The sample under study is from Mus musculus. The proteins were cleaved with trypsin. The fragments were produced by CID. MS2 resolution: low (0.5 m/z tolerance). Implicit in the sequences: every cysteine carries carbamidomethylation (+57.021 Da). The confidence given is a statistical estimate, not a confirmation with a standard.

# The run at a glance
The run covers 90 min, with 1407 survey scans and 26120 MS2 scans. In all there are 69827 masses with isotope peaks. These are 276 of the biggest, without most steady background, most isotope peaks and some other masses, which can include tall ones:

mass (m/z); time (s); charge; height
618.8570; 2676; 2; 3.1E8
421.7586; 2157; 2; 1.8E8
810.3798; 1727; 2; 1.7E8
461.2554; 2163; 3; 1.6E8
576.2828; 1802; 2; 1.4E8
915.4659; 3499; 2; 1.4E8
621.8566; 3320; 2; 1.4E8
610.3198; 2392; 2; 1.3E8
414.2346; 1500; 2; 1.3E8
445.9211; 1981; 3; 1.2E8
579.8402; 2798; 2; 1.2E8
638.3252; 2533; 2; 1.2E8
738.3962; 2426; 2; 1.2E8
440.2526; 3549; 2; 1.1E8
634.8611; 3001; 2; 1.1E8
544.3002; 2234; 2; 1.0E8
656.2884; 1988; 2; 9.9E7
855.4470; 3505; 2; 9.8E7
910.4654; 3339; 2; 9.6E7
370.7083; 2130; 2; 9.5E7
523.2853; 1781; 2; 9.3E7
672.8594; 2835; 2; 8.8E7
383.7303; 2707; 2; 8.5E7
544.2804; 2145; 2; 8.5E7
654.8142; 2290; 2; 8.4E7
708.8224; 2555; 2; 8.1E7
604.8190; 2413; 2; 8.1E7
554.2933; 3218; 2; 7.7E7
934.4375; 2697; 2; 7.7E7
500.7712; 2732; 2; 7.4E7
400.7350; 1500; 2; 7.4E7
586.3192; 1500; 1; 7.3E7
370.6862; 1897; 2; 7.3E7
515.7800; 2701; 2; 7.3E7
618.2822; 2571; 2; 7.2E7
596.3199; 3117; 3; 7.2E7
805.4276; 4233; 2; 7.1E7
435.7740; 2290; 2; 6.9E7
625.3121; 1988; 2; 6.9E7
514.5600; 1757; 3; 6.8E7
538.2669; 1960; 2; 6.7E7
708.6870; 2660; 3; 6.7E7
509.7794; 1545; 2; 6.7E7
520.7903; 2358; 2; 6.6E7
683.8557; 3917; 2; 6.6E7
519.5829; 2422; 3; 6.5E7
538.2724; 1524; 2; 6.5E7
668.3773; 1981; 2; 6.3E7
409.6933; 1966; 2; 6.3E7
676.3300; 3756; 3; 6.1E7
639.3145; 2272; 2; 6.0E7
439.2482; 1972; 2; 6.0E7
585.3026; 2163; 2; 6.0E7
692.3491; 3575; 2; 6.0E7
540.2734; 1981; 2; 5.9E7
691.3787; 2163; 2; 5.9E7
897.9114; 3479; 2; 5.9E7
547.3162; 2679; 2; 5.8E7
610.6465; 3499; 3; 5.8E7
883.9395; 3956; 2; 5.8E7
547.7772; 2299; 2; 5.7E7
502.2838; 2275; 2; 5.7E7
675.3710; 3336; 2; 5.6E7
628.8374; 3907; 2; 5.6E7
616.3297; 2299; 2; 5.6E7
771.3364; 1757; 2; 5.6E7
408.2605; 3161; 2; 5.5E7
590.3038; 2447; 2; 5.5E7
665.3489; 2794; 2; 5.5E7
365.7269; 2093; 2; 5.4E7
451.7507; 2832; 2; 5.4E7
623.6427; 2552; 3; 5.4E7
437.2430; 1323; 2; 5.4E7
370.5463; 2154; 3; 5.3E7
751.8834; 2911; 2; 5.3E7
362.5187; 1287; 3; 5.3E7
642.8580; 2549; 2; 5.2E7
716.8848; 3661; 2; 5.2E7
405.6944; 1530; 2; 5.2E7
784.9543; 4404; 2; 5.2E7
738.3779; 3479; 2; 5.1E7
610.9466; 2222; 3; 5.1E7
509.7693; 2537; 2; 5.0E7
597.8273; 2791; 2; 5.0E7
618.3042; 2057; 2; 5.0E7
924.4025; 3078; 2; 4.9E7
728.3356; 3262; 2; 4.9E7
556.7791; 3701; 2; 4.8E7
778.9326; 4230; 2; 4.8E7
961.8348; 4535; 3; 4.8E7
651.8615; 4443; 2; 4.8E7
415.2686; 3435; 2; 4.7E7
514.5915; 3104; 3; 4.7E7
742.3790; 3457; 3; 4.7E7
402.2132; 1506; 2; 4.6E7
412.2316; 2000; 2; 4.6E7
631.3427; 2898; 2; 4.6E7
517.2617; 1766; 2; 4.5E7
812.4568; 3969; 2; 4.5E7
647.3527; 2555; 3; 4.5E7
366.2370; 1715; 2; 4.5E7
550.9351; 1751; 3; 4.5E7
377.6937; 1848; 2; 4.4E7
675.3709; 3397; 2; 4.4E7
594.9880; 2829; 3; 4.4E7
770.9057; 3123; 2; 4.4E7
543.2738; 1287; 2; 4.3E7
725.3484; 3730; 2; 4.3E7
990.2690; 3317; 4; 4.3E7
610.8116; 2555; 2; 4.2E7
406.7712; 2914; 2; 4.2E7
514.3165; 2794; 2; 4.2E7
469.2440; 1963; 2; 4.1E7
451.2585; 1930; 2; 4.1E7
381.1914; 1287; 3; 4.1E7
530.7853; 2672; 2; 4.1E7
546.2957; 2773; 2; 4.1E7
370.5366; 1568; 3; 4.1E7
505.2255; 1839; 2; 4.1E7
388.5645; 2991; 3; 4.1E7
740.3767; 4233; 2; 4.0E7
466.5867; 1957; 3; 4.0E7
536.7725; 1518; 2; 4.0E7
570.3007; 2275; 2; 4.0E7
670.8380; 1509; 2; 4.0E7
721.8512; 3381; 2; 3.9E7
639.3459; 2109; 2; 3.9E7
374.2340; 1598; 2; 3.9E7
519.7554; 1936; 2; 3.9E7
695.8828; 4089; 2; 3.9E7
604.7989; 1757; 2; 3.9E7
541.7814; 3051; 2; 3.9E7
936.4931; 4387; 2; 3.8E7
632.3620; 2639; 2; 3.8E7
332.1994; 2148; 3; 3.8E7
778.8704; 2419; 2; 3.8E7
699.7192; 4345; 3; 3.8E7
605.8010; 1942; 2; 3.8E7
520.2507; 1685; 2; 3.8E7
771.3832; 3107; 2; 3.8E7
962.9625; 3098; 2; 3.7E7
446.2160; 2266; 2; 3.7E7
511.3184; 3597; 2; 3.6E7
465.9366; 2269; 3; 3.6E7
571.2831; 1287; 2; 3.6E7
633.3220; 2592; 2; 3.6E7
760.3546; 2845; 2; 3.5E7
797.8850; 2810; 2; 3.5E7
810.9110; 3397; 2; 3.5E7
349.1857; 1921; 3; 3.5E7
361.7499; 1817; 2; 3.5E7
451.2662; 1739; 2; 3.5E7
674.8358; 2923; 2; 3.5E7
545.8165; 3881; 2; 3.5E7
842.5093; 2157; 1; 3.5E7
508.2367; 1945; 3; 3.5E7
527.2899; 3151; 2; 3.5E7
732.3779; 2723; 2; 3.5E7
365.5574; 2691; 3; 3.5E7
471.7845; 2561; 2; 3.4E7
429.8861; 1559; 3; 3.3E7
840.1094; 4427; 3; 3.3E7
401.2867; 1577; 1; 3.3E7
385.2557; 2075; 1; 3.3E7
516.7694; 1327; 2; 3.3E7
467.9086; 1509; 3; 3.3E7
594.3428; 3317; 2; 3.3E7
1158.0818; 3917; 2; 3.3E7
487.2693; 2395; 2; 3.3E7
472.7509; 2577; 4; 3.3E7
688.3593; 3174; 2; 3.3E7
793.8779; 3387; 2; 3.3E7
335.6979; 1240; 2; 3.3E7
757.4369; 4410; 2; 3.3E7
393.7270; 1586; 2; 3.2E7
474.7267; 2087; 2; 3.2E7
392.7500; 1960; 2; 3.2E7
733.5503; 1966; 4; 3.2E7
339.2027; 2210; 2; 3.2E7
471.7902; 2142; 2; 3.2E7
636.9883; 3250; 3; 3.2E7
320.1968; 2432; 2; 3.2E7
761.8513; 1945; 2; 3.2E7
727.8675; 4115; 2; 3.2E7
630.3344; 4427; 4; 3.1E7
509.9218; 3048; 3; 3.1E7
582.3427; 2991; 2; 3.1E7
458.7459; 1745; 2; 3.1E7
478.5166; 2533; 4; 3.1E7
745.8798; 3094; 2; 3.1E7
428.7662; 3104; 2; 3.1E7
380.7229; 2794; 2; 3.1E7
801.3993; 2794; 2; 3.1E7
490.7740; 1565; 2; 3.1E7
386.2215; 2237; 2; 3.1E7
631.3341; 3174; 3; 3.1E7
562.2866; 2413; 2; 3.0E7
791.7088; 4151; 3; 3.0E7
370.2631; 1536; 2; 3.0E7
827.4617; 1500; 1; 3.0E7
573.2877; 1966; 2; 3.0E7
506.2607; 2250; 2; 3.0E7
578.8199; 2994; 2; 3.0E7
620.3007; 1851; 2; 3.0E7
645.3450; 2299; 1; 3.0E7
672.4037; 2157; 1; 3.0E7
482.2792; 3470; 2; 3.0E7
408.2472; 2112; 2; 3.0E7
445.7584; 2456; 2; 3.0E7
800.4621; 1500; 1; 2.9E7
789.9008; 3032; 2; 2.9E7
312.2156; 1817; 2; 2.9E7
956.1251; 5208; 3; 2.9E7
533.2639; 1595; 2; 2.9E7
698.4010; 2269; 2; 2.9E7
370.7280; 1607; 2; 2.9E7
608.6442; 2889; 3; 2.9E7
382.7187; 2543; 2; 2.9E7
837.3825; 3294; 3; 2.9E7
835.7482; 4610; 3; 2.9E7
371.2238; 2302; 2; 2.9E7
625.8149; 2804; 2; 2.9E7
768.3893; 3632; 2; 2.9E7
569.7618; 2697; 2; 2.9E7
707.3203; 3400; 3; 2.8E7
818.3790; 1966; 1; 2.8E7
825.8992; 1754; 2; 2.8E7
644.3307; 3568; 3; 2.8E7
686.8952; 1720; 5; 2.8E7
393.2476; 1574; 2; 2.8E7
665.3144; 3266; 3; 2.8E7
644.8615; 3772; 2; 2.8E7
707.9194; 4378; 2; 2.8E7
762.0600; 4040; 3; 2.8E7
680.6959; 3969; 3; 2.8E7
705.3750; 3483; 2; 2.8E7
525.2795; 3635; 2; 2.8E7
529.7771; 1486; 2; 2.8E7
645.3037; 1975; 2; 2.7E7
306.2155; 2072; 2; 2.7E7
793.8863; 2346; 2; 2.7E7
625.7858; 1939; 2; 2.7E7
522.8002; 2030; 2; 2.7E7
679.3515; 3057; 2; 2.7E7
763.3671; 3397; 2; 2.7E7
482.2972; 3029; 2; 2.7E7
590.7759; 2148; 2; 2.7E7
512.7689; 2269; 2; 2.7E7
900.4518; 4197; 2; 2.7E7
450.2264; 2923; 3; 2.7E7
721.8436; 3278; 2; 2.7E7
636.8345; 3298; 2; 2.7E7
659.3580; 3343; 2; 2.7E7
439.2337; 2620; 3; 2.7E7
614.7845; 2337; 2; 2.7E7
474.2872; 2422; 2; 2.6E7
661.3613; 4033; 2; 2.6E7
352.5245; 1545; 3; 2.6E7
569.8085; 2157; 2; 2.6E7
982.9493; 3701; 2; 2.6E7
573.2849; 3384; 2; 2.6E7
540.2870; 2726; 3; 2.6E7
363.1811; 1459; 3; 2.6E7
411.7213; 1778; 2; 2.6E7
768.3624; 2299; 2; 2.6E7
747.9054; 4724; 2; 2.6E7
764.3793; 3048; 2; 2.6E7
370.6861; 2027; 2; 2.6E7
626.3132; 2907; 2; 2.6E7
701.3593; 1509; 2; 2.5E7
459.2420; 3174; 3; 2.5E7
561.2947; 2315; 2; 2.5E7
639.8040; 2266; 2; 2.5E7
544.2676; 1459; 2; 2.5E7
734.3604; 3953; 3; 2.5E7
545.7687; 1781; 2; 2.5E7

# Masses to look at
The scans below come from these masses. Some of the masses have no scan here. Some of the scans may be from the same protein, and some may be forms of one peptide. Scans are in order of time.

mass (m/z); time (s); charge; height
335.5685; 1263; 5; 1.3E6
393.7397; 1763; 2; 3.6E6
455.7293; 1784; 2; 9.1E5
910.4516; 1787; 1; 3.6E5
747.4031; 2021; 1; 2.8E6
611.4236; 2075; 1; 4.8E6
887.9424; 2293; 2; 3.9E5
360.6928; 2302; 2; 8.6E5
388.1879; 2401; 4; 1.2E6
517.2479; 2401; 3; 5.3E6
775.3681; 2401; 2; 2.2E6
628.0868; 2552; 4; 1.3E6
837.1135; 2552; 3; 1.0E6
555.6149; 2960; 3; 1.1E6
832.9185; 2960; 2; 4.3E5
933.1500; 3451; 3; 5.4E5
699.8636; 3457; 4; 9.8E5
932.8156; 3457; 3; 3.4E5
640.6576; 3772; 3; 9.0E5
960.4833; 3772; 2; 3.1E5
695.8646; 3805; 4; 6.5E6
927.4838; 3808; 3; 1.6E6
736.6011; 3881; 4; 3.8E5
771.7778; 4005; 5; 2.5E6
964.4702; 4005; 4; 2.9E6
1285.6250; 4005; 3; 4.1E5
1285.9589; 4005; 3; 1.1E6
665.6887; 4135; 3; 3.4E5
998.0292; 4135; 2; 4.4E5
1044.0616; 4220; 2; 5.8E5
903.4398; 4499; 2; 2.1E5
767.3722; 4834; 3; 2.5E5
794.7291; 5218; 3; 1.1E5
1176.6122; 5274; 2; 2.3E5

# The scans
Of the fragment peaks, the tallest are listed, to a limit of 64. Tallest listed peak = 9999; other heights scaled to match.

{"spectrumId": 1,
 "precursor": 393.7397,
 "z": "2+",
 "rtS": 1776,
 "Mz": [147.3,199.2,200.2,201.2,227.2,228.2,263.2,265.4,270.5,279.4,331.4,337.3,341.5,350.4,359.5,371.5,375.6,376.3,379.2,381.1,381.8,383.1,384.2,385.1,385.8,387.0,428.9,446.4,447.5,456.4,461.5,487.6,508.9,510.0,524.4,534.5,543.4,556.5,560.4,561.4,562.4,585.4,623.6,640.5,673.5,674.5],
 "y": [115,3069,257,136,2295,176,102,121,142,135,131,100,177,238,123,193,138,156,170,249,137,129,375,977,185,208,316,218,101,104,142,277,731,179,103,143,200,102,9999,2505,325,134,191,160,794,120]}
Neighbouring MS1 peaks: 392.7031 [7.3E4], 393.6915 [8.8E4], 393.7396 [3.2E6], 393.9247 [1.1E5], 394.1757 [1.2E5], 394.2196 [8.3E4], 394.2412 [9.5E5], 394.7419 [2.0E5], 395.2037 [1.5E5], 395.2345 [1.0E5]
Fragment annotation: 446.4 = y4, 560.4 = y5 +N, 673.5 = y6 +L, 227.2 = b2 +LL, 199.2 = a2, 385.1 = parent-H2O(2+), 561.4 = y5 isotope, 674.5 = y6 isotope
Peptide call: LLNGELK [highly likely]
Source protein: TPR and ankyrin repeat-containing protein 1 (Trank1, Q8BV79)

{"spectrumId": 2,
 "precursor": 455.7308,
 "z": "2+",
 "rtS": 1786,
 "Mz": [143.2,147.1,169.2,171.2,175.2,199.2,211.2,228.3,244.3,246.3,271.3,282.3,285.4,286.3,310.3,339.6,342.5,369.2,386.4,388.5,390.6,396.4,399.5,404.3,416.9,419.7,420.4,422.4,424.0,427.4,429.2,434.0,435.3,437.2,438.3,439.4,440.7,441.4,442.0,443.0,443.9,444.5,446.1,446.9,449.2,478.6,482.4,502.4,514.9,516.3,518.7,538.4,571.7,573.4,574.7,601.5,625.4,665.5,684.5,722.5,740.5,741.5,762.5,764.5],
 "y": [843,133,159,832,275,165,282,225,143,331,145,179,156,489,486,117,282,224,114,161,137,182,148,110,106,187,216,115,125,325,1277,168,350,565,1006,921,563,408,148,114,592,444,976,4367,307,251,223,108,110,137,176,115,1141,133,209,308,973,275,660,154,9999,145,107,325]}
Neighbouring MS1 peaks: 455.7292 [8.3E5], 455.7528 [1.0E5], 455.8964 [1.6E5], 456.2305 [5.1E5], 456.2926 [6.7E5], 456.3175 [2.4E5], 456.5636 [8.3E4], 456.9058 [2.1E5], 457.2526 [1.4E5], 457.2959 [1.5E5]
Fragment annotation: 310.3 = y2 +YK, 625.4 = y5 +SEV, 740.5 = y6 +D, 427.4 = y7(2+) +I, 171.2 = b2 +GI, 286.3 = b3 +D, 601.5 = b6 +SEV, 764.5 = b7 +Y, 143.2 = a2, 446.9 = parent-H2O(2+), 741.5 = y6 isotope
Peptide call: GIDSEVYK [almost certain]
Source protein: Potassium/sodium hyperpolarization-activated cyclic nucleotide-gated channel 2 (Hcn2, O88703)

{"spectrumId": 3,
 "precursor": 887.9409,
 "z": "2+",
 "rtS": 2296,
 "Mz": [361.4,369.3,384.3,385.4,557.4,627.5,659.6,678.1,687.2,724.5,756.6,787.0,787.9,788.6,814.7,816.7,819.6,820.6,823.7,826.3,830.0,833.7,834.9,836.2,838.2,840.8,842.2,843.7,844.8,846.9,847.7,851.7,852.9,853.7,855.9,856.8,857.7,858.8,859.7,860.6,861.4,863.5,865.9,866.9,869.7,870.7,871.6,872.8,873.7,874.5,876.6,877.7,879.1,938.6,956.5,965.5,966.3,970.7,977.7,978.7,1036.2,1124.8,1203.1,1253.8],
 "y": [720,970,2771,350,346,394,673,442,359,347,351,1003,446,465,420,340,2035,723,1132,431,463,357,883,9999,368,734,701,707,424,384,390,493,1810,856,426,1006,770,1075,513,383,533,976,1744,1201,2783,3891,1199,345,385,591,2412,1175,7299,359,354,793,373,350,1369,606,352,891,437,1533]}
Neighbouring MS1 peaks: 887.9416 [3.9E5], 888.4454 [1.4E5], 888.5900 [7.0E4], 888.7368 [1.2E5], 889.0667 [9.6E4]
Fragment annotation: 369.3 = y3 +PPR, 819.6 = y7, 876.6 = y8 +G, 977.7 = y9 +T, 1124.8 = y10 +F, 1253.8 = y11 +E, 627.5 = y11(2+), 678.1 = y12(2+) +T, 823.7 = y15(2+) +AGY, 956.5 = b9, 938.6 = b9-H2O, 879.1 = parent-H2O(2+), 820.6 = y7 isotope, 877.7 = y8 isotope, 978.7 = y9 isotope
Peptide call: EAGYTEFTGPPQKPPR [almost certain]
Source protein: Protein-tyrosine kinase 2-beta (Ptk2b, Q9QVP9)

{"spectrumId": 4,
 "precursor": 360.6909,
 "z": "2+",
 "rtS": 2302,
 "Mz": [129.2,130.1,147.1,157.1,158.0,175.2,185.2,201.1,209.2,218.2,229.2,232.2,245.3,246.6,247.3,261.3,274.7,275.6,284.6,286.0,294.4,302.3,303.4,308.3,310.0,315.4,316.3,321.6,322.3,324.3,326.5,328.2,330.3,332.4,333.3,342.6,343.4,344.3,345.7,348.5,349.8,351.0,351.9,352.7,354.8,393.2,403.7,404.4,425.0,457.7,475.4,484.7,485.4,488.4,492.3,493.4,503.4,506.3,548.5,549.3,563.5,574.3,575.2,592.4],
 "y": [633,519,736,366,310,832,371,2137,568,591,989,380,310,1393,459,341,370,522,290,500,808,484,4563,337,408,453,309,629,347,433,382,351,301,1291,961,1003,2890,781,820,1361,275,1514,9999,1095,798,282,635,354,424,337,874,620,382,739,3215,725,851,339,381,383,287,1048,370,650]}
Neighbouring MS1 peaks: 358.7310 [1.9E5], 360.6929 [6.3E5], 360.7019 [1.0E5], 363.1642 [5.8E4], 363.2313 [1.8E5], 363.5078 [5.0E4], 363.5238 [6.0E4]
Fragment annotation: -
Peptide call: unidentified

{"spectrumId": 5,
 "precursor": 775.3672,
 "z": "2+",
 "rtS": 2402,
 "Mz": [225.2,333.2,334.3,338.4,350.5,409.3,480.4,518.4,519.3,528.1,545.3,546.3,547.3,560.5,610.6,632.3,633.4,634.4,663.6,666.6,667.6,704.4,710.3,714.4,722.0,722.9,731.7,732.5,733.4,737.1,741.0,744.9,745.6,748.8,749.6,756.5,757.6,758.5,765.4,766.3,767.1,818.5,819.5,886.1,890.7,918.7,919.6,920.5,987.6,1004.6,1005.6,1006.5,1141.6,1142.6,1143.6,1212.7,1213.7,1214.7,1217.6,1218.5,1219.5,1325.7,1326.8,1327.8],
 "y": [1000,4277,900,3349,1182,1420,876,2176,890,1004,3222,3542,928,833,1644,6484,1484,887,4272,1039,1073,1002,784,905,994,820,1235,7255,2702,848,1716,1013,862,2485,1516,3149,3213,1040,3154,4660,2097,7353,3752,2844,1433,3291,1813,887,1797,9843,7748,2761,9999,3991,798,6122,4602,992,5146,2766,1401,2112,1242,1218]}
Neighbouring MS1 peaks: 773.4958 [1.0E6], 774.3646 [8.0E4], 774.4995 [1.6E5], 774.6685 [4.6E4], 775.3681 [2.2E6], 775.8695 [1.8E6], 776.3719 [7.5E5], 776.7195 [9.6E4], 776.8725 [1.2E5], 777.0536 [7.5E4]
Fragment annotation: 333.2 = y3 +GTR, 545.3 = y5 +PD, 632.3 = y6 +S, 818.5 = y7 +W, 1004.6 = y8 +W, 1141.6 = y9 +H, 1212.7 = y10 +A, 1325.7 = y11 +I, 663.6 = y11(2+), 225.2 = b2 +SH, 338.4 = b3 +I, 409.3 = b4 +A, 546.3 = b5 +H, 732.5 = b6 +W, 918.7 = b7 +W, 1217.6 = b10 +SPD, 714.4 = b6-H2O, 518.4 = a5, 987.6 = b8-H2O or y8-NH3, 766.3 = parent-H2O(2+), 547.3 = b5 isotope, 633.4 = y6 isotope, 733.4 = b6 isotope, 819.5 = y7 isotope, 919.6 = b7 isotope, 1142.6 = y9 isotope, 1213.7 = y10 isotope, 1218.5 = b10 isotope, 1326.8 = y11 isotope
Peptide call: SHIAHWWSPDGTR [almost certain]
Source protein: A-type potassium channel modulatory protein DPP6 (Dpp6, Q9Z218)

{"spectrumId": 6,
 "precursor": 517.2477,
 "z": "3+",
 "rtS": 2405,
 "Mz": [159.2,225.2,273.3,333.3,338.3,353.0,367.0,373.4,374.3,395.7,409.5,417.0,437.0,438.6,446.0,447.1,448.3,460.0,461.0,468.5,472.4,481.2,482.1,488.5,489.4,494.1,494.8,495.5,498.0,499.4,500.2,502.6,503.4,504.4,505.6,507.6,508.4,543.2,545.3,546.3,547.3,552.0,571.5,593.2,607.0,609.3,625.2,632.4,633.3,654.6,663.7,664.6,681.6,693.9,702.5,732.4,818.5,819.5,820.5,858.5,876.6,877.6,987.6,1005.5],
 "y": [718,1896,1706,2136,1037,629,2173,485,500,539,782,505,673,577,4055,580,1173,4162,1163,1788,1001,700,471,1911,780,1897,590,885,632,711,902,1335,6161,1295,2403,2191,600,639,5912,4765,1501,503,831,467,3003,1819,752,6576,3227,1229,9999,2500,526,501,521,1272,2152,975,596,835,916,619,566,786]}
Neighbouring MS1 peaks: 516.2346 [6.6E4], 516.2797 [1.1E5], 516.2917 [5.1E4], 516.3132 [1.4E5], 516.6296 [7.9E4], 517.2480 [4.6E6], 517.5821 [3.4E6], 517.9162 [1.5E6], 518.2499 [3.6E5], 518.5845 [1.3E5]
Same neutral mass as scan 5, in a different charge state and at about the same time. Recurring here: that scan's b2, b3, b6, y3, y5, y6, y7 and y11(2+).
Fragment annotation: 333.3 = y3 +GTR, 448.3 = y4 +D, 545.3 = y5 +P, 273.3 = y5(2+), 632.4 = y6 +S, 818.5 = y7 +W, 571.5 = y9(2+) +HW, 607.0 = y10(2+) +A, 663.7 = y11(2+) +I, 488.5 = y12(3+) +H, 225.2 = b2 +SH, 338.3 = b3 +I, 732.4 = b6 +AHW, 367.0 = b6(2+), 460.0 = b7(2+) +W, 1005.5 = b8 +S, 503.4 = b8(2+), 552.0 = b9(2+) +P, 609.3 = b10(2+) +D, 654.6 = y11-H2O(2+), 159.2 = immonium W, 633.3 = y6 isotope, 819.5 = y7 isotope
Peptide call: SHIAHWWSPDGTR [almost certain]
Source protein: A-type potassium channel modulatory protein DPP6 (Dpp6, Q9Z218)

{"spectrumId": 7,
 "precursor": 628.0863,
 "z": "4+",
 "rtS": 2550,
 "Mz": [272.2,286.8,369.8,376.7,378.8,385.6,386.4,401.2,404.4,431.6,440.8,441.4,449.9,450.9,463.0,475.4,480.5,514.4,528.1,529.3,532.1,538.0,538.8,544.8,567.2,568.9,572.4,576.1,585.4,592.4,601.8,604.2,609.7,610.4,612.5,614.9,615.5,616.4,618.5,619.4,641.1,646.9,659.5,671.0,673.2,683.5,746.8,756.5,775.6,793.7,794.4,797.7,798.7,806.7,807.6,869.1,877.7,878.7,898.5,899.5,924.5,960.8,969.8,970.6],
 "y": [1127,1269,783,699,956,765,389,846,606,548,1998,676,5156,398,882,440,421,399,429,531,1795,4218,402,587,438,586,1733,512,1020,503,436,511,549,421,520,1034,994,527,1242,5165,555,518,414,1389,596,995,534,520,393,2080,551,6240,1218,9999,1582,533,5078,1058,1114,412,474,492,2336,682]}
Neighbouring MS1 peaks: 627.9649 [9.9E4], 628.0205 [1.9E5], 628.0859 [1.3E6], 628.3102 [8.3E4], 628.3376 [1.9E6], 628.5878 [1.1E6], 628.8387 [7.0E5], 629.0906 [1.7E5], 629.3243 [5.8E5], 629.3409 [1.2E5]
Fragment annotation: 475.4 = y5, 572.4 = y6 +P, 286.8 = y6(2+), 659.5 = y7 +S, 756.5 = y8 +P, 378.8 = y8(2+), 924.5 = y10 +PA, 463.0 = y10(2+), 806.7 = y17(2+), 538.0 = y17(3+), 612.5 = b6, 683.5 = b7 +A, 898.5 = b9 +SQ, 449.9 = b9(2+), 793.7 = b16(2+), 877.7 = b18(2+) +PA, 585.4 = b18(3+), 969.8 = b20(2+) +PS, 899.5 = b9 isotope
Peptide call: ASRPLSASQPSLPHGVPAPSPAASAR [highly likely]
Source protein: Potassium/sodium hyperpolarization-activated cyclic nucleotide-gated channel 2 (Hcn2, O88703)

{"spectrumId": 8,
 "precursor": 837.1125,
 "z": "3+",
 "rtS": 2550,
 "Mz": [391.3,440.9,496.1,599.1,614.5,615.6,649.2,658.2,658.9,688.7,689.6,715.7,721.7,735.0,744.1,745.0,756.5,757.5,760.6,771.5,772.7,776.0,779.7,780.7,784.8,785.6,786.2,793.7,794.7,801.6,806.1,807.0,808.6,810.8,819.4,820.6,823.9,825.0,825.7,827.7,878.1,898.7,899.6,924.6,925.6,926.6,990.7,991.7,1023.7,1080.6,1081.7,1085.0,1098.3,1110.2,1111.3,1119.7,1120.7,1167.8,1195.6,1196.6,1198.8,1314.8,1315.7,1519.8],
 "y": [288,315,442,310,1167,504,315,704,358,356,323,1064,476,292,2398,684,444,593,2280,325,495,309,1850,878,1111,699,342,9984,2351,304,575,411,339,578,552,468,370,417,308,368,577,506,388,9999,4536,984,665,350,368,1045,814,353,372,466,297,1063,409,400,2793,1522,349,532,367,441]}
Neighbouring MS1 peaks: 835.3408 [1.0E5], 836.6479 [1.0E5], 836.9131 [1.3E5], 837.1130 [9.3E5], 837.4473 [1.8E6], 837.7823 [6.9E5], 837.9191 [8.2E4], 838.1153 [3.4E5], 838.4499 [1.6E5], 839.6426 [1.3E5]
Same neutral mass as scan 7, in a different charge state and at about the same time. Shared peaks include scan 7's b16(2+), y8 and y10.
Fragment annotation: 756.5 = y8, 924.6 = y10 +PA, 1023.7 = y11 +V, 1080.6 = y12 +G, 1314.8 = y14 +PH, 1098.3 = y23(2+), 1195.6 = b12, 715.7 = b14(2+) +PH, 744.1 = b15(2+) +G, 793.7 = b16(2+) +V, 925.6 = y10 isotope, 1081.7 = y12 isotope, 1196.6 = b12 isotope, 1315.7 = y14 isotope
Peptide call: ASRPLSASQPSLPHGVPAPSPAASAR [highly likely]
Source protein: Potassium/sodium hyperpolarization-activated cyclic nucleotide-gated channel 2 (Hcn2, O88703)

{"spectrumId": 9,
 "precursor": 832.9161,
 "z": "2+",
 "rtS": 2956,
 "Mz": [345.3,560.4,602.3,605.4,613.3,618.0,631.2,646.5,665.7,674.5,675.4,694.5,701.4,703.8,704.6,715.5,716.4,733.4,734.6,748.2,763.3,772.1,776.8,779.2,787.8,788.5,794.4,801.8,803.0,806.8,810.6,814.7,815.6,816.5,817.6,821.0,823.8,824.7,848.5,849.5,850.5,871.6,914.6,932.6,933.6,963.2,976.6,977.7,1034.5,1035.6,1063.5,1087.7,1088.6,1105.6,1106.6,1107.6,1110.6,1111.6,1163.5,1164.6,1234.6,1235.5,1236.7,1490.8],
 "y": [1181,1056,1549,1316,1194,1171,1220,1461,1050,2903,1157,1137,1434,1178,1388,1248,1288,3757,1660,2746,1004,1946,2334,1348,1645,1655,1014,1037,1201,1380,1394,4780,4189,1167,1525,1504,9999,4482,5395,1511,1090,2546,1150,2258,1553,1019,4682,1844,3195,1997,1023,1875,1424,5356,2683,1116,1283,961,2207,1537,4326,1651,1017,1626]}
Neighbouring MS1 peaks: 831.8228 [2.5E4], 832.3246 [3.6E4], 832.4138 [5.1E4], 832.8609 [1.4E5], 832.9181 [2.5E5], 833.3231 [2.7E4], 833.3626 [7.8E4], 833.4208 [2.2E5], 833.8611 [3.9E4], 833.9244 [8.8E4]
Fragment annotation: 345.3 = y3 +AVR, 605.4 = y5 +ME, 733.4 = y6 +Q, 848.5 = y7 +D, 976.6 = y8 +K, 1105.6 = y9 +E, 1234.6 = y10 +E, 618.0 = y10(2+), 674.5 = y11(2+) +L, 748.2 = y12(2+) +F, 560.4 = b5, 817.6 = b7 +EK, 932.6 = b8 +D, 1490.8 = b13, 715.5 = y6-H2O, 716.4 = y6-NH3, 914.6 = b8-H2O, 823.8 = parent-H2O(2+), 734.6 = y6 isotope, 849.5 = y7 isotope, 933.6 = b8 isotope, 977.7 = y8 isotope, 1106.6 = y9 isotope, 1235.5 = y10 isotope
Peptide call: LGFLEEKDQMEAVR [almost certain]
Source protein: A-type potassium channel modulatory protein DPP6 (Dpp6, Q9Z218)

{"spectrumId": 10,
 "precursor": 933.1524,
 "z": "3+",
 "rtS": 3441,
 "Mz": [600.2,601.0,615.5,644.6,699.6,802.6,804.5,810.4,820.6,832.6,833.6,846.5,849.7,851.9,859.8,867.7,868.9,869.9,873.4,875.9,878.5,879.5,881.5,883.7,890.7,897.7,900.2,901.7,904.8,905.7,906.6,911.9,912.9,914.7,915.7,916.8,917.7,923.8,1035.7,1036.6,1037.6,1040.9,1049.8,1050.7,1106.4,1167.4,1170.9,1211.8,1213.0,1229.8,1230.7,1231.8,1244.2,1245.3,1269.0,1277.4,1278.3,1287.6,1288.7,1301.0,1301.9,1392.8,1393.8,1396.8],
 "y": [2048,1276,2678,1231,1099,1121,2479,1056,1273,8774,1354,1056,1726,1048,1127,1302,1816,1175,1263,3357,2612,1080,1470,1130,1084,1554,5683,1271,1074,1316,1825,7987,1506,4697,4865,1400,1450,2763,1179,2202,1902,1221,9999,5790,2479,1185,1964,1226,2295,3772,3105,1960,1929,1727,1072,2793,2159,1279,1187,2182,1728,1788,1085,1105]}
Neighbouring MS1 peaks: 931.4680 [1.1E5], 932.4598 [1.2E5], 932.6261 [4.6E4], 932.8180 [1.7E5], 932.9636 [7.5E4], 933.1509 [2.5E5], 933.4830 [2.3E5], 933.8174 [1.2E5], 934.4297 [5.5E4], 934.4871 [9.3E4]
Fragment annotation: 804.5 = y6, 1229.8 = y10, 615.5 = y10(2+), 1392.8 = y11 +Y, 868.9 = y15(2+), 1049.8 = y18(2+) +PTY, 1106.4 = y19(2+) +L, 1170.9 = y20(2+) +E, 1244.2 = y21(2+) +M[+15.9949], 1301.0 = y22(2+) +L, 900.2 = y23(3+) +P, 897.7 = b8, 883.7 = b16(2+), 1277.4 = b22(2+), 1230.7 = y10 isotope, 1393.8 = y11 isotope
Peptide call: VPLM[+15.9949]ELPTYTGSVYPTVKPYHYPK picked at isotope +1 [highly likely]
Source protein: A-type potassium channel modulatory protein DPP6 (Dpp6, Q9Z218)

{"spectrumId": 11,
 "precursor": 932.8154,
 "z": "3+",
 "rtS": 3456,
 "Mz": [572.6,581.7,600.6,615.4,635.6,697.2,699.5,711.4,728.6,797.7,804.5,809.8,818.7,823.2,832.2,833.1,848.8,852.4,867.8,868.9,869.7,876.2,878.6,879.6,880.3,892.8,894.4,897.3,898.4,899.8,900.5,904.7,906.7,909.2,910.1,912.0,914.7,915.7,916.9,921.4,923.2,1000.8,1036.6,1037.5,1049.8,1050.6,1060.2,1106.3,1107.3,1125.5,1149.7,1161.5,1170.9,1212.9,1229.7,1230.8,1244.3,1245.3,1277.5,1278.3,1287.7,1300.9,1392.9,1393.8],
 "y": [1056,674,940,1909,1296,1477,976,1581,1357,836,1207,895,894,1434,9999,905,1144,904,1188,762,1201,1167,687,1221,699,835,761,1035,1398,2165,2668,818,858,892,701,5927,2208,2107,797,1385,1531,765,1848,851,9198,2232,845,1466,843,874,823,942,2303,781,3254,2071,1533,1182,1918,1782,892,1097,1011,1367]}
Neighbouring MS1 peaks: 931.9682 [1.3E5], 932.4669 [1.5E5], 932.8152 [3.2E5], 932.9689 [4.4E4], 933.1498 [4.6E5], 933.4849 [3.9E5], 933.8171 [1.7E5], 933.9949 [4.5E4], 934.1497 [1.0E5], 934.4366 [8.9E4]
Fragment annotation: 804.5 = y6, 1229.7 = y10, 1392.9 = y11 +Y, 818.7 = y14(2+) +GSV, 1049.8 = y18(2+), 1106.3 = y19(2+) +L, 1170.9 = y20(2+) +E, 1244.3 = y21(2+) +M[+15.9949], 1300.9 = y22(2+) +L, 699.5 = b6, 897.3 = b8 +PT, 1161.5 = b10 +YT, 1277.5 = b22(2+), 879.6 = b8-H2O, 1230.8 = y10 isotope
Peptide call: VPLM[+15.9949]ELPTYTGSVYPTVKPYHYPK [almost certain]
Source protein: A-type potassium channel modulatory protein DPP6 (Dpp6, Q9Z218)

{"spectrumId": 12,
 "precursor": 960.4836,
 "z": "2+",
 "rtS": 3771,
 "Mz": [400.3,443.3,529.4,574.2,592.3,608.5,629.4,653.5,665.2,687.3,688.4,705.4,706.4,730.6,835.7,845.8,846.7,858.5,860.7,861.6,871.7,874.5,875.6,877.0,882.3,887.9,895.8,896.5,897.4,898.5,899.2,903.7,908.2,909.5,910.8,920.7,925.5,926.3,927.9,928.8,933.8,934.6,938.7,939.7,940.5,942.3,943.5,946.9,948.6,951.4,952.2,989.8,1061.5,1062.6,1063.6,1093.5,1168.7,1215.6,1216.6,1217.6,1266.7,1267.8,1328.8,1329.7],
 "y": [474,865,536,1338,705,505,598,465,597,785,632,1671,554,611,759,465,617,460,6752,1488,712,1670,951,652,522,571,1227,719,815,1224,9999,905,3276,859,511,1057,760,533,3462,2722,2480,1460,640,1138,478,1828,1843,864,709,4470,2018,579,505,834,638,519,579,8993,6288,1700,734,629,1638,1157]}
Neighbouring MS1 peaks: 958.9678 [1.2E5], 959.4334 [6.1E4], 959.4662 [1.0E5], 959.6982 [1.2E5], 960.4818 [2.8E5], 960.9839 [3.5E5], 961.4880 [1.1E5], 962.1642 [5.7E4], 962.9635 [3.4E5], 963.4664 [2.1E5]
Fragment annotation: 400.3 = y3 +KPR, 529.4 = y4 +E, 874.5 = y7 +VFV, 989.8 = y8 +D, 1215.6 = y10 +PE, 608.5 = y10(2+), 1328.8 = y11 +L, 730.6 = y12(2+) +M, 860.7 = y14(2+) +PY, 895.8 = y15(2+) +A, 592.3 = b5, 705.4 = b6 +L, 443.3 = b4-H2O, 574.2 = b5-H2O, 687.3 = b6-H2O, 951.4 = parent-H2O(2+), 706.4 = b6 isotope, 875.6 = y7 isotope, 1216.6 = y10 isotope, 1329.7 = y11 isotope
Peptide call: EAPYMLPEDVFVEKPR [almost certain]
Source protein: Protein EFR3 homolog B (Efr3b, Q6ZQ18)

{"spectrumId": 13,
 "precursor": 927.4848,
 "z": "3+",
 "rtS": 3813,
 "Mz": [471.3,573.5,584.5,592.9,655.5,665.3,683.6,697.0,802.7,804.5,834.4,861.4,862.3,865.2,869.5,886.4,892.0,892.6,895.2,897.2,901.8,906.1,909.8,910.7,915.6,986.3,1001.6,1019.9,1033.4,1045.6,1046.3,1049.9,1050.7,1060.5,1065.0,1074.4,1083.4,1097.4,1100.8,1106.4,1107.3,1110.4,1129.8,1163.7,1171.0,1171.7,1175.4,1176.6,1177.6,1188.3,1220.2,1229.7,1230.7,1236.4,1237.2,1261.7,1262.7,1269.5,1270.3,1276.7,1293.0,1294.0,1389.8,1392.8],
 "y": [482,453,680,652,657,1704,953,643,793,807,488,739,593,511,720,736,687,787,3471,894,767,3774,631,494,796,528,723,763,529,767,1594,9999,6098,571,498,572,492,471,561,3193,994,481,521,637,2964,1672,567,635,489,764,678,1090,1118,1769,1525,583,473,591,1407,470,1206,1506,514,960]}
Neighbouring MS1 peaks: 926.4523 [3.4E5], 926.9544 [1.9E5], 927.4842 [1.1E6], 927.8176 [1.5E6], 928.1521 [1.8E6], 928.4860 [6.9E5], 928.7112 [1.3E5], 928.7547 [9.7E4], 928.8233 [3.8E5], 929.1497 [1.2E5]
Relative to scan 11, this peptide measures about 15.99 Da lighter. Recurring here: scan 11's y6, y10, y11, y18(2+), y19(2+) and y20(2+). Moved by the same mass, divided by the ion's charge: that scan's b6 to 683.6, y21(2+) to 1236.4, y22(2+) to 1293.0.
Fragment annotation: 804.5 = y6, 1229.7 = y10, 1392.8 = y11 +Y, 1049.9 = y18(2+), 1106.4 = y19(2+) +L, 1171.0 = y20(2+) +E, 1236.4 = y21(2+) +M, 1293.0 = y22(2+) +L, 683.6 = b6
Peptide call: VPLMELPTYTGSVYPTVKPYHYPK [highly likely]
Source protein: A-type potassium channel modulatory protein DPP6 (Dpp6, Q9Z218)

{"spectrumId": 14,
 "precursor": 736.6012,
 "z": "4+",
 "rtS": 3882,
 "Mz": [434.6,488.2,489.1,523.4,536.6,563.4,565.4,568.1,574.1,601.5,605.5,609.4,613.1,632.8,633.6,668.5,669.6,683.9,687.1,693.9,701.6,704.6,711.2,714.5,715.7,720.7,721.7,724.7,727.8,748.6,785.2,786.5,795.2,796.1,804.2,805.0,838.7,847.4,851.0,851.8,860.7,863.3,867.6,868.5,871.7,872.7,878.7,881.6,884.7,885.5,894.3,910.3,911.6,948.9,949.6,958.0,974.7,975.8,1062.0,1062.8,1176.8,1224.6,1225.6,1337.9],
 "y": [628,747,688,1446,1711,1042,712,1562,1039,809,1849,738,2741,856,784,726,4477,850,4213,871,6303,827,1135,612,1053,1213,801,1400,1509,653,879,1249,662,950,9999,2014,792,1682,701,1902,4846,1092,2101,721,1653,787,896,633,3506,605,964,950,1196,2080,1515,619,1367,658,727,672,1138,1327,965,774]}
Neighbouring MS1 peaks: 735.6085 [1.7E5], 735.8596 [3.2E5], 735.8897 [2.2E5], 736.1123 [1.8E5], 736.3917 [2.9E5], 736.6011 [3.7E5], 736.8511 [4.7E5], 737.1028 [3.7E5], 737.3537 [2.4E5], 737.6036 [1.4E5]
Fragment annotation: 867.6 = y7, 605.5 = y10(2+) +NVE, 804.2 = y13(2+) +FSY, 536.6 = y13(3+), 860.7 = y14(2+) +L, 574.1 = y14(3+), 910.3 = y15(2+) +V, 704.6 = y17(3+) +EY, 884.7 = y22(3+), 563.4 = b9(2+), 1224.6 = b10 +V, 613.1 = b10(2+), 669.6 = b11(2+) +L, 786.5 = b13(2+) +FS, 974.7 = b16(2+) +YNV, 687.1 = y11(2+) or b6-H2O, 868.5 = y7 isotope, 1225.6 = b10 isotope
Peptide call: YEISPDKEYVLFSYNVEPVYQHSH [highly likely]
Source protein: A-type potassium channel modulatory protein DPP6 (Dpp6, Q9Z218)

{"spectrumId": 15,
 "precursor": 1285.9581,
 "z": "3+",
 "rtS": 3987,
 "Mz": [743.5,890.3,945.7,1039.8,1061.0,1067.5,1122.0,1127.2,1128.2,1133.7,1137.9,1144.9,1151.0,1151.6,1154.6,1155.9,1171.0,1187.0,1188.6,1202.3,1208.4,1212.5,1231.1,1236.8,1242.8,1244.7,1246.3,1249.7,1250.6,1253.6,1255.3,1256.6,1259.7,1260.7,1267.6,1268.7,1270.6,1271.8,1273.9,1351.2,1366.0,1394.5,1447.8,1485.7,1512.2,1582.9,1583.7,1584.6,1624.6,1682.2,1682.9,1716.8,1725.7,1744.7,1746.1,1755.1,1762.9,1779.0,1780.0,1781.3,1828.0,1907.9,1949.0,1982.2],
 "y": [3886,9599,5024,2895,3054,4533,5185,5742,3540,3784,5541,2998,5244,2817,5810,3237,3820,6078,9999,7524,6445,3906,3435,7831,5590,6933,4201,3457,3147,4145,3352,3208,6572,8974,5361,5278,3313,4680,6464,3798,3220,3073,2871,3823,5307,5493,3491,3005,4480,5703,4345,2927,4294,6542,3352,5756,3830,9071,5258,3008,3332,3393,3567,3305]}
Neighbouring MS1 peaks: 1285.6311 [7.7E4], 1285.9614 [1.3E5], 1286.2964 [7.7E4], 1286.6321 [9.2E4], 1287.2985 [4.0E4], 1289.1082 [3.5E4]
Fragment annotation: 1067.5 = y9, 1154.6 = y10 +S, 1682.9 = y14, 1187.0 = y20(2+), 1366.0 = y23(2+) +VLF, 1447.8 = y24(2+) +Y, 1512.2 = y25(2+) +E, 1682.2 = y28(2+) +PDK, 1725.7 = y29(2+) +S, 1624.6 = b27(2+), 1208.4 = b30(3+) +YVL, 1144.9 = y29-H2O(3+), 1716.8 = b14-H2O or y29-H2O(2+)
Peptide call: YEISPDKEYVLFSYNVEPVYQ[+0.9840]HSHTGYYVLSK [less likely]; else YEISPDKEYVLFSYN[+0.9840]VEPVYQHSHTGYYVLSK [less likely]; else YEISPDKEYVLFSYNVEPVYQHSHTGYYVLSK picked at isotope +1 [less likely]
Source protein: A-type potassium channel modulatory protein DPP6 (Dpp6, Q9Z218), if the peptide is right

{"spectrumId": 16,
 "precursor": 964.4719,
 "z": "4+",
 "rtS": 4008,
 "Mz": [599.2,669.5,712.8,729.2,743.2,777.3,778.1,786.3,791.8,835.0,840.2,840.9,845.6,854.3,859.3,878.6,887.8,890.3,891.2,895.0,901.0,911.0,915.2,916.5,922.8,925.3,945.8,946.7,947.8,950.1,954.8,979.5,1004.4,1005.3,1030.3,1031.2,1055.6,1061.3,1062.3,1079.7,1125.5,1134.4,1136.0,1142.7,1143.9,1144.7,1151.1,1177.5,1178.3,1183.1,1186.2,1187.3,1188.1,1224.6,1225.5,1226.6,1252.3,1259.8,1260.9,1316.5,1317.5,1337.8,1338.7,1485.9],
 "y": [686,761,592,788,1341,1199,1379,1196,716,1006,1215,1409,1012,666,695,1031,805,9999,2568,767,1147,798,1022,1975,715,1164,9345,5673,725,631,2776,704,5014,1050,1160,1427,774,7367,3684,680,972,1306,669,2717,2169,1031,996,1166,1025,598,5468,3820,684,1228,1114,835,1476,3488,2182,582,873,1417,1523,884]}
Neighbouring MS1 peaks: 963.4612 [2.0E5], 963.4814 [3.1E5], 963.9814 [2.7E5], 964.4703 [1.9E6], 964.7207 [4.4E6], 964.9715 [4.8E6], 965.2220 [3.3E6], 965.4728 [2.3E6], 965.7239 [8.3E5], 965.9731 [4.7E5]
Relative to scan 14, the neutral mass is about 911.48 Da heavier. The peaks in common include that scan's b10, b11(2+) and b13(2+). Moved by the same mass, divided by the ion's charge: scan 14's y10(2+) to 1061.3 (y18(2+) here), y13(2+) to 1259.8 (y21(2+) here), y14(2+) to 1316.5 (y22(2+) here).
Fragment annotation: 791.8 = y13(2+), 890.3 = y15(2+) +PV, 954.8 = y16(2+) +E, 1004.4 = y17(2+) +V, 1061.3 = y18(2+) +N, 1142.7 = y19(2+) +Y, 1186.2 = y20(2+) +S, 1259.8 = y21(2+) +F, 1316.5 = y22(2+) +L, 911.0 = y23(3+) +V, 1125.5 = b9, 1224.6 = b10 +V, 1337.8 = b11 +L, 669.5 = b11(2+), 743.2 = b12(2+) +F, 786.3 = b13(2+) +S, 1225.5 = b10 isotope
Peptide call: YEISPDKEYVLFSYNVEPVYQHSHTGYYVLSK [highly likely]
Source protein: A-type potassium channel modulatory protein DPP6 (Dpp6, Q9Z218)

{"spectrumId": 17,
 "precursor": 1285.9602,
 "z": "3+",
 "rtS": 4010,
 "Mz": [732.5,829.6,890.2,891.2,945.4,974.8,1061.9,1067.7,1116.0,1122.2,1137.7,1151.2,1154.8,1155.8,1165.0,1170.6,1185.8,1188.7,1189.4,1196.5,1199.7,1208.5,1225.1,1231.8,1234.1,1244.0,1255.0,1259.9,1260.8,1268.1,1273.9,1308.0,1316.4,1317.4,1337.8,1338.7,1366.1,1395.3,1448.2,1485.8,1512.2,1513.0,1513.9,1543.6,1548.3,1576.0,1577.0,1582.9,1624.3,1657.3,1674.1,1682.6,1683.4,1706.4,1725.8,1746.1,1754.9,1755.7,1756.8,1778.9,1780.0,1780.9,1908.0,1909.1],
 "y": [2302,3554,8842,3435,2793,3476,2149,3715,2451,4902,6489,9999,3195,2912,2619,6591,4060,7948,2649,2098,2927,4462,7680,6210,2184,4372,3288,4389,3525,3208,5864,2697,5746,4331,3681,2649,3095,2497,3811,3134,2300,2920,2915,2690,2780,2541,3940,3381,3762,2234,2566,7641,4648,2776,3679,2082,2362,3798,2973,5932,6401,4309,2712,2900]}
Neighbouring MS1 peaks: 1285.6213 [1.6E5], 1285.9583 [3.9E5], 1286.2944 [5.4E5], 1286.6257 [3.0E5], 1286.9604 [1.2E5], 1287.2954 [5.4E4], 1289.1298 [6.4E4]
Fragment annotation: 829.6 = y7, 1067.7 = y9 +HT, 1154.8 = y10 +S, 1582.9 = y13 +YQH, 1778.9 = y15 +PV, 890.2 = y15(2+), 1908.0 = y16 +E, 1061.9 = y18(2+) +N[+0.9840]V, 1259.9 = y21(2+) +FSY, 1316.4 = y22(2+) +L, 1366.1 = y23(2+) +V, 1512.2 = y25(2+) +EY, 1682.6 = y28(2+) +PDK, 1122.2 = y28(3+), 1725.8 = y29(2+) +S, 1151.2 = y29(3+), 1188.7 = y30(3+) +I, 1231.8 = y31(3+) +E, 1337.8 = b11, 974.8 = b16(2+), 1395.3 = b23(2+), 1624.3 = b27(2+), 1755.7 = b29(2+) +YV, 1170.6 = b29(3+), 1208.5 = b30(3+) +L, 1196.5 = a10, 945.4 = b8-NH3 or y16-H2O(2+), 1137.7 = b19(2+) or b28(3+), 1155.8 = y10 isotope, 1338.7 = b11 isotope, 1780.0 = y15 isotope, 1909.1 = y16 isotope
Peptide call: YEISPDKEYVLFSYN[+0.9840]VEPVYQHSHTGYYVLSK [less likely]; else YEISPDKEYVLFSYNVEPVYQHSHTGYYVLSK picked at isotope +1 [less likely]
Source protein: A-type potassium channel modulatory protein DPP6 (Dpp6, Q9Z218), if the peptide is right

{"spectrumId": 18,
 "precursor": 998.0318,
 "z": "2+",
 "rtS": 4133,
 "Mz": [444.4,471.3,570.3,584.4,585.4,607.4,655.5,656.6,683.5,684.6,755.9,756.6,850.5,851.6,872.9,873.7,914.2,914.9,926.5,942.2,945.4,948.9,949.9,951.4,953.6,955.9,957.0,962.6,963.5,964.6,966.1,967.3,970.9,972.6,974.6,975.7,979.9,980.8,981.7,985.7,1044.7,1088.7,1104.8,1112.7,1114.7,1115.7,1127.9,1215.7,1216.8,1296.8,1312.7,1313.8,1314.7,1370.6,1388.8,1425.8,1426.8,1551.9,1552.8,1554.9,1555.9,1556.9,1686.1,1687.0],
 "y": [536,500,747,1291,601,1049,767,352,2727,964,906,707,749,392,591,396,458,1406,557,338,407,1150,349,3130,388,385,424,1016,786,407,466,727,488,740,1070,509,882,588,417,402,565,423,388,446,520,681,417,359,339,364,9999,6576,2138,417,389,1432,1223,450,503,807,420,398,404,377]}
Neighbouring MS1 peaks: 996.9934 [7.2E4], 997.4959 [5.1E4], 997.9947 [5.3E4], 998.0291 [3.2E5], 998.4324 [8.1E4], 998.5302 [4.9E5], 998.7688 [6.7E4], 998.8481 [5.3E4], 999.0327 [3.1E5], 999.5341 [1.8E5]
Compared with scan 13, the neutral mass is about 785.38 Da lighter. The peaks in common include that scan's b6. Shifted by that mass: scan 13's y10 to 444.4 (y4 here), y11 to 607.4 (y5 here).
Fragment annotation: 444.4 = y4, 607.4 = y5 +Y, 850.5 = y8 +GSV, 951.4 = y9 +T, 1114.7 = y10 +Y, 1215.7 = y11 +T, 1312.7 = y12 +P, 1425.8 = y13 +L, 1554.9 = y14 +E, 948.9 = y17(2+) +PLM, 570.3 = b5, 683.5 = b6 +L, 1044.7 = b9 +PTY, 1388.8 = b13, 1551.9 = b14 +Y, 655.5 = a6, 684.6 = b6 isotope, 851.6 = y8 isotope, 1216.8 = y11 isotope, 1313.8 = y12 isotope, 1426.8 = y13 isotope, 1552.8 = b14 isotope, 1555.9 = y14 isotope
Peptide call: VPLMELPTYTGSVYPTVK [almost certain]
Source protein: A-type potassium channel modulatory protein DPP6 (Dpp6, Q9Z218)

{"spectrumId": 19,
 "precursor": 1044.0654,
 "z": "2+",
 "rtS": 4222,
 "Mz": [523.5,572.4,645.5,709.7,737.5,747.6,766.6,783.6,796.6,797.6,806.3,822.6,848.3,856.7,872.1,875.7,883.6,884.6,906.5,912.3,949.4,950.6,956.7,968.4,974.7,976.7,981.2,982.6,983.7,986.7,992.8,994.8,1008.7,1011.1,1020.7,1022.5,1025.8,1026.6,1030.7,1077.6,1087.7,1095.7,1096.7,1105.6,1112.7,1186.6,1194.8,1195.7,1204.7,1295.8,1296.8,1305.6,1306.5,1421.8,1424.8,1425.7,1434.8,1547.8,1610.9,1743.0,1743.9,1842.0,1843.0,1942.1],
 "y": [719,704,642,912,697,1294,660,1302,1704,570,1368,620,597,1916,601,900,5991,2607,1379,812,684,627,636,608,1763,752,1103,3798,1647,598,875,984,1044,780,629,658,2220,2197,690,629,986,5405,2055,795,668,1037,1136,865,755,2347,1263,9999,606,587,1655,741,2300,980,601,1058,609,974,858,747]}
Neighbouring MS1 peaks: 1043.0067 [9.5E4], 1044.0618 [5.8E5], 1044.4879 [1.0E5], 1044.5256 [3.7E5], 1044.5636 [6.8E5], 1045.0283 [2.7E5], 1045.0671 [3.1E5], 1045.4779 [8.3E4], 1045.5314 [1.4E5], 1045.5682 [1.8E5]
Fragment annotation: 572.4 = y6, 709.7 = y7 +H, 796.6 = y8 +S, 883.6 = y9 +S, 982.6 = y10 +V, 1095.7 = y11 +L, 1194.8 = y12 +V, 1295.8 = y13 +T, 1424.8 = y14 +E, 1610.9 = y15 +W, 806.3 = y15(2+), 856.7 = y16(2+) +T, 1105.6 = b9, 1204.7 = b10 +V, 822.6 = b15(2+), 1743.0 = b16 +V, 872.1 = b16(2+), 1842.0 = b17 +V, 1087.7 = b9-H2O, 1186.6 = b10-H2O, 797.6 = y8 isotope, 884.6 = y9 isotope, 983.7 = y10 isotope, 1096.7 = y11 isotope, 1195.7 = y12 isotope, 1296.8 = y13 isotope, 1425.7 = y14 isotope, 1743.9 = b16 isotope, 1843.0 = b17 isotope
Peptide call: FEVTWETVLVSSHGAVVVK [almost certain]
Source protein: A-type potassium channel modulatory protein DPP6 (Dpp6, Q9Z218)

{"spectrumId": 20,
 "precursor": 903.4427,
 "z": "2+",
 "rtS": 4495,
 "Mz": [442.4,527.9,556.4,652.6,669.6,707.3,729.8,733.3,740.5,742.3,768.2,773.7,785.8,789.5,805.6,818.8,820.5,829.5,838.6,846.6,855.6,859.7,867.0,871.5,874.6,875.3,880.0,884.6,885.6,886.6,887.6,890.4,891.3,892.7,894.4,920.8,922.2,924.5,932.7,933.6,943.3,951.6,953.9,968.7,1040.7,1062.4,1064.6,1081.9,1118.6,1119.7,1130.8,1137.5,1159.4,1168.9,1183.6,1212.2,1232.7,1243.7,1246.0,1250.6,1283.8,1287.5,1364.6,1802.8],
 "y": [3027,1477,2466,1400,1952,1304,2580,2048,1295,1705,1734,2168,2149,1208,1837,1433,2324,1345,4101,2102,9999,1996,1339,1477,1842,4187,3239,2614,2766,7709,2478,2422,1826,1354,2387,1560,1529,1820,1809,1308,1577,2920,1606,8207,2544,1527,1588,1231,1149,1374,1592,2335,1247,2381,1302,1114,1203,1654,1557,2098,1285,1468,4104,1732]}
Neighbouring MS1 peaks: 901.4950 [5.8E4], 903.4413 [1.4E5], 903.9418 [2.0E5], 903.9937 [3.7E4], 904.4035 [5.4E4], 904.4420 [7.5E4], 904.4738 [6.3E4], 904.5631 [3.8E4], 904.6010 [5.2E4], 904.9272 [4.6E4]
Fragment annotation: 442.4 = y4, 556.4 = y5 +N, 669.6 = y6 +L, 855.6 = y8 +GE, 968.7 = y9 +L, 1081.9 = y10 +I, 1168.9 = y11 +S, 1283.8 = y12 +D, 838.6 = b7, 951.6 = b8 +L, 1137.5 = b10 +GE, 1250.6 = b11 +L, 1364.6 = b12 +N, 652.6 = y6-NH3, 820.5 = b7-H2O, 1119.7 = b10-H2O, 1232.7 = b11-H2O, 707.3 = b6-H2O or y13(2+), 894.4 = parent-H2O(2+)
Peptide call: MFDEDSILGELNGPLR [almost certain]
Source protein: Potassium/sodium hyperpolarization-activated cyclic nucleotide-gated channel 2 (Hcn2, O88703)

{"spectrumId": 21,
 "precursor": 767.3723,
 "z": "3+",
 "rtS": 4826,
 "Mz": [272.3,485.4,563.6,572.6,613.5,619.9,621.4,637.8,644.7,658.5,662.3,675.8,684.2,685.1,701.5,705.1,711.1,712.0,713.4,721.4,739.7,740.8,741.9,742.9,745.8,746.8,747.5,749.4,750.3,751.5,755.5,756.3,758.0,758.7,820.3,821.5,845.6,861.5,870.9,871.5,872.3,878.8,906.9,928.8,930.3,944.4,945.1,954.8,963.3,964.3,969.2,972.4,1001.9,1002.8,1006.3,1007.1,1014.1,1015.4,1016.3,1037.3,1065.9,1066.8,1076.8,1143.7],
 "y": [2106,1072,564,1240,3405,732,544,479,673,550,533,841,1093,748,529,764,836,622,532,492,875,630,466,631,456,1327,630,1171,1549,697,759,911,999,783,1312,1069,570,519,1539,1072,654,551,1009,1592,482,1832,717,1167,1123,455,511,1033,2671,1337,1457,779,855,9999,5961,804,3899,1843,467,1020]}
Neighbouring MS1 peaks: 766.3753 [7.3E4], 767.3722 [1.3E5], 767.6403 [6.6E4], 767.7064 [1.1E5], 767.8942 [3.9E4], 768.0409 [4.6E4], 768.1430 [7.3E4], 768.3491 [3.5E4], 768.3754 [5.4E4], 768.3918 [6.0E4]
Fragment annotation: 272.3 = y2 +PR, 701.5 = y6, 746.8 = y13(2+), 870.9 = y15(2+) +TF, 944.4 = y16(2+) +F, 1001.9 = y17(2+) +D, 1037.3 = y18(2+) +A, 1065.9 = y19(2+) +G, 662.3 = b7, 1015.4 = b19(2+), 930.3 = y8-NH3, 820.3 = y14(2+) or b16-H2O(2+)
Peptide call: GLGADFTFGFIQVMDGEKDPR [almost certain]
Source protein: MMS19 nucleotide excision repair protein homolog (Mms19, Q9D071)

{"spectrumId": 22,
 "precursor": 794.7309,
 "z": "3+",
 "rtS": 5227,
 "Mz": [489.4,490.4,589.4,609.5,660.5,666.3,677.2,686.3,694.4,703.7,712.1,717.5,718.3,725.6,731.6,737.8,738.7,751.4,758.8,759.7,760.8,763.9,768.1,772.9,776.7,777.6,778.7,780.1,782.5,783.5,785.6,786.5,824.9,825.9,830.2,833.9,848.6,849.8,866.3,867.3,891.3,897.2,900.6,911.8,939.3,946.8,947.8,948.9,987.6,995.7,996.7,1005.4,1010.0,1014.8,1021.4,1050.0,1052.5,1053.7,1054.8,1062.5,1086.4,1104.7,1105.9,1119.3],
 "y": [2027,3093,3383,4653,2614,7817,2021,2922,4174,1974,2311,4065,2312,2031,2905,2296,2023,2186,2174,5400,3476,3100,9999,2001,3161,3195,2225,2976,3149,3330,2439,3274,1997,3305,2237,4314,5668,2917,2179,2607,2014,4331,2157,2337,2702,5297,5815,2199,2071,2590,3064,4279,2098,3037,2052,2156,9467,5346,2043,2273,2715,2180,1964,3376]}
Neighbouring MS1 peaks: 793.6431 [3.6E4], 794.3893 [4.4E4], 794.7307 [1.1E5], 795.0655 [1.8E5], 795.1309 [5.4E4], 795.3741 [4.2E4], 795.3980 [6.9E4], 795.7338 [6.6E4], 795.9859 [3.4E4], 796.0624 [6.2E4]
Fragment annotation: 489.4 = y4, 717.5 = y6 +DI, 848.6 = y7 +M, 995.7 = y8 +F, 1052.5 = y9 +G, 939.3 = y16(2+), 609.5 = b11(2+), 666.3 = b12(2+) +L, 694.4 = b13(2+) +G, 768.1 = b14(2+) +F, 833.9 = b15(2+) +M, 891.3 = b16(2+) +D, 947.8 = b17(2+) +I, 1005.4 = b18(2+) +D, 718.3 = y6 isotope, 849.8 = y7 isotope, 1053.7 = y9 isotope
Peptide call: N[+0.9840]GIGYHYILANLGFMDIDLNK [about even]; else NGIGYHYILAN[+0.9840]LGFMDIDLNK [less likely]
Source protein: Glutamate receptor 1 (Gria1, P23818), if the peptide is right

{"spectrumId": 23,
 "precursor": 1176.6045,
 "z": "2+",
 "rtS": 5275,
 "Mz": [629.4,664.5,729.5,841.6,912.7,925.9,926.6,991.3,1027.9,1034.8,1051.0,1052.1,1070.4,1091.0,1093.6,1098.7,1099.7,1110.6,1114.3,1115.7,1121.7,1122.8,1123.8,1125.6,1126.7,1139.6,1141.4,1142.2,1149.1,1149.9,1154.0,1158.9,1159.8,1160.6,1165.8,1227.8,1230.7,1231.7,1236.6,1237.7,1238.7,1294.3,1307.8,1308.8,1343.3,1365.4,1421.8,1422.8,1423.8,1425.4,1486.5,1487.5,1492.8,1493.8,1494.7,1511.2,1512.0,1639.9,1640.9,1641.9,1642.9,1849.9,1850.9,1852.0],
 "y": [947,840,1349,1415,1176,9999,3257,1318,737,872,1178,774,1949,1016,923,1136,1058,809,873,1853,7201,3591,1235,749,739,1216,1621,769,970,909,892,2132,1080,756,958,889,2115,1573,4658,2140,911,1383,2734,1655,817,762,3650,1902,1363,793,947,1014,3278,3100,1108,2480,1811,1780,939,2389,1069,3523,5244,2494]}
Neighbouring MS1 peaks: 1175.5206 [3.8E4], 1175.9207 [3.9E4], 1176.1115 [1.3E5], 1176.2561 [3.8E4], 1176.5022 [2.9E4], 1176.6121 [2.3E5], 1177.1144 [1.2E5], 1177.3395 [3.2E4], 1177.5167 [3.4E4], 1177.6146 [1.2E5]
Fragment annotation: 664.5 = y6, 1237.7 = y11, 1308.8 = y12 +A, 1422.8 = y13 +N, 1493.8 = y14 +A, 1640.9 = y15 +F, 1850.9 = y17 +PL, 925.9 = y17(2+), 1115.7 = b11, 1230.7 = b12 +D, 841.6 = b8-H2O, 912.7 = b9-H2O, 1098.7 = b11-NH3, 1231.7 = b12 isotope, 1238.7 = y11 isotope, 1423.8 = y13 isotope, 1494.7 = y14 isotope, 1852.0 = y17 isotope
Peptide call: LVASMPLFANADPN[+0.9840]FVTAMLTK [about even]; else LVASMPLFANADPNFVTAMLTK picked at isotope +1 [less likely]; else LVASMPLFAN[+0.9840]ADPNFVTAMLTK [less likely]
Source protein: Potassium/sodium hyperpolarization-activated cyclic nucleotide-gated channel 2 (Hcn2, O88703)

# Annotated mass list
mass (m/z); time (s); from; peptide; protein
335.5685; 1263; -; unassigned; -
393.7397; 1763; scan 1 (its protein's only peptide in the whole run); LLNGELK; Trank1 (rests on one peptide)
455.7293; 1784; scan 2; GIDSEVYK; Hcn2
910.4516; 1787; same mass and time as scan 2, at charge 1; GIDSEVYK; Hcn2
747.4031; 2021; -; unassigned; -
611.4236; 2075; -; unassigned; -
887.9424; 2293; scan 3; EAGYTEFTGPPQKPPR; Ptk2b
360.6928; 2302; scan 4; unassigned; -
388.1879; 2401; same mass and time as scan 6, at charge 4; SHIAHWWSPDGTR; Dpp6
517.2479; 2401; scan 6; SHIAHWWSPDGTR; Dpp6
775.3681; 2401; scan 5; SHIAHWWSPDGTR; Dpp6
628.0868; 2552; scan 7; ASRPLSASQPSLPHGVPAPSPAASAR; Hcn2
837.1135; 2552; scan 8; ASRPLSASQPSLPHGVPAPSPAASAR; Hcn2
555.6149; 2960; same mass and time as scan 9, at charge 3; LGFLEEKDQMEAVR; Dpp6
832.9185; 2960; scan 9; LGFLEEKDQMEAVR; Dpp6
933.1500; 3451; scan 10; VPLM[+15.9949]ELPTYTGSVYPTVKPYHYPK picked at isotope +1; Dpp6
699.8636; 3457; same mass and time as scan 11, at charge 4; VPLM[+15.9949]ELPTYTGSVYPTVKPYHYPK; Dpp6
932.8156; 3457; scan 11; VPLM[+15.9949]ELPTYTGSVYPTVKPYHYPK; Dpp6
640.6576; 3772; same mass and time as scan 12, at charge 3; EAPYMLPEDVFVEKPR; Efr3b
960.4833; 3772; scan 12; EAPYMLPEDVFVEKPR; Efr3b
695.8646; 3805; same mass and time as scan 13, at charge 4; VPLMELPTYTGSVYPTVKPYHYPK; Dpp6
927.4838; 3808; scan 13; VPLMELPTYTGSVYPTVKPYHYPK; Dpp6
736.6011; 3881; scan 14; YEISPDKEYVLFSYNVEPVYQHSH; Dpp6
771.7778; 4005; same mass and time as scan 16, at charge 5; YEISPDKEYVLFSYNVEPVYQHSHTGYYVLSK; Dpp6
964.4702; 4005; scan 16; YEISPDKEYVLFSYNVEPVYQHSHTGYYVLSK; Dpp6
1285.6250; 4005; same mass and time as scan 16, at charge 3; YEISPDKEYVLFSYNVEPVYQHSHTGYYVLSK; Dpp6
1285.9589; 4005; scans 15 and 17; YEISPDKEYVLFSYN[+0.9840]VEPVYQHSHTGYYVLSK (only a guess); Dpp6, if the peptide is right
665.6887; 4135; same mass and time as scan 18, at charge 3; VPLMELPTYTGSVYPTVK; Dpp6
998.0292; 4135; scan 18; VPLMELPTYTGSVYPTVK; Dpp6
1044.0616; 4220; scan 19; FEVTWETVLVSSHGAVVVK; Dpp6
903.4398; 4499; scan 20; MFDEDSILGELNGPLR; Hcn2
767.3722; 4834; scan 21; GLGADFTFGFIQVMDGEKDPR; Mms19
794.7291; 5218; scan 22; N[+0.9840]GIGYHYILANLGFMDIDLNK (uncertain); Gria1, if the peptide is right
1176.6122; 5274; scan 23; LVASMPLFANADPN[+0.9840]FVTAMLTK (modification uncertain); Hcn2

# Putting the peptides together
- Scans 2, 7, 8, 20 and 23: 4 peptides of Potassium/sodium hyperpolarization-activated cyclic nucleotide-gated channel 2 (Hcn2, O88703). These scans cover residues 284-291, 485-500, 511-532 and 788-813 of its 863 residues.
- Scans 5, 6, 9, 10, 11, 13, 14, 16, 18 and 19: 7 peptides of A-type potassium channel modulatory protein DPP6 (Dpp6, Q9Z218). These scans cover residues 131-162, 239-251, 262-285, 580-598 and 619-632 of its 804 residues. Scans 15 and 17 may belong here too.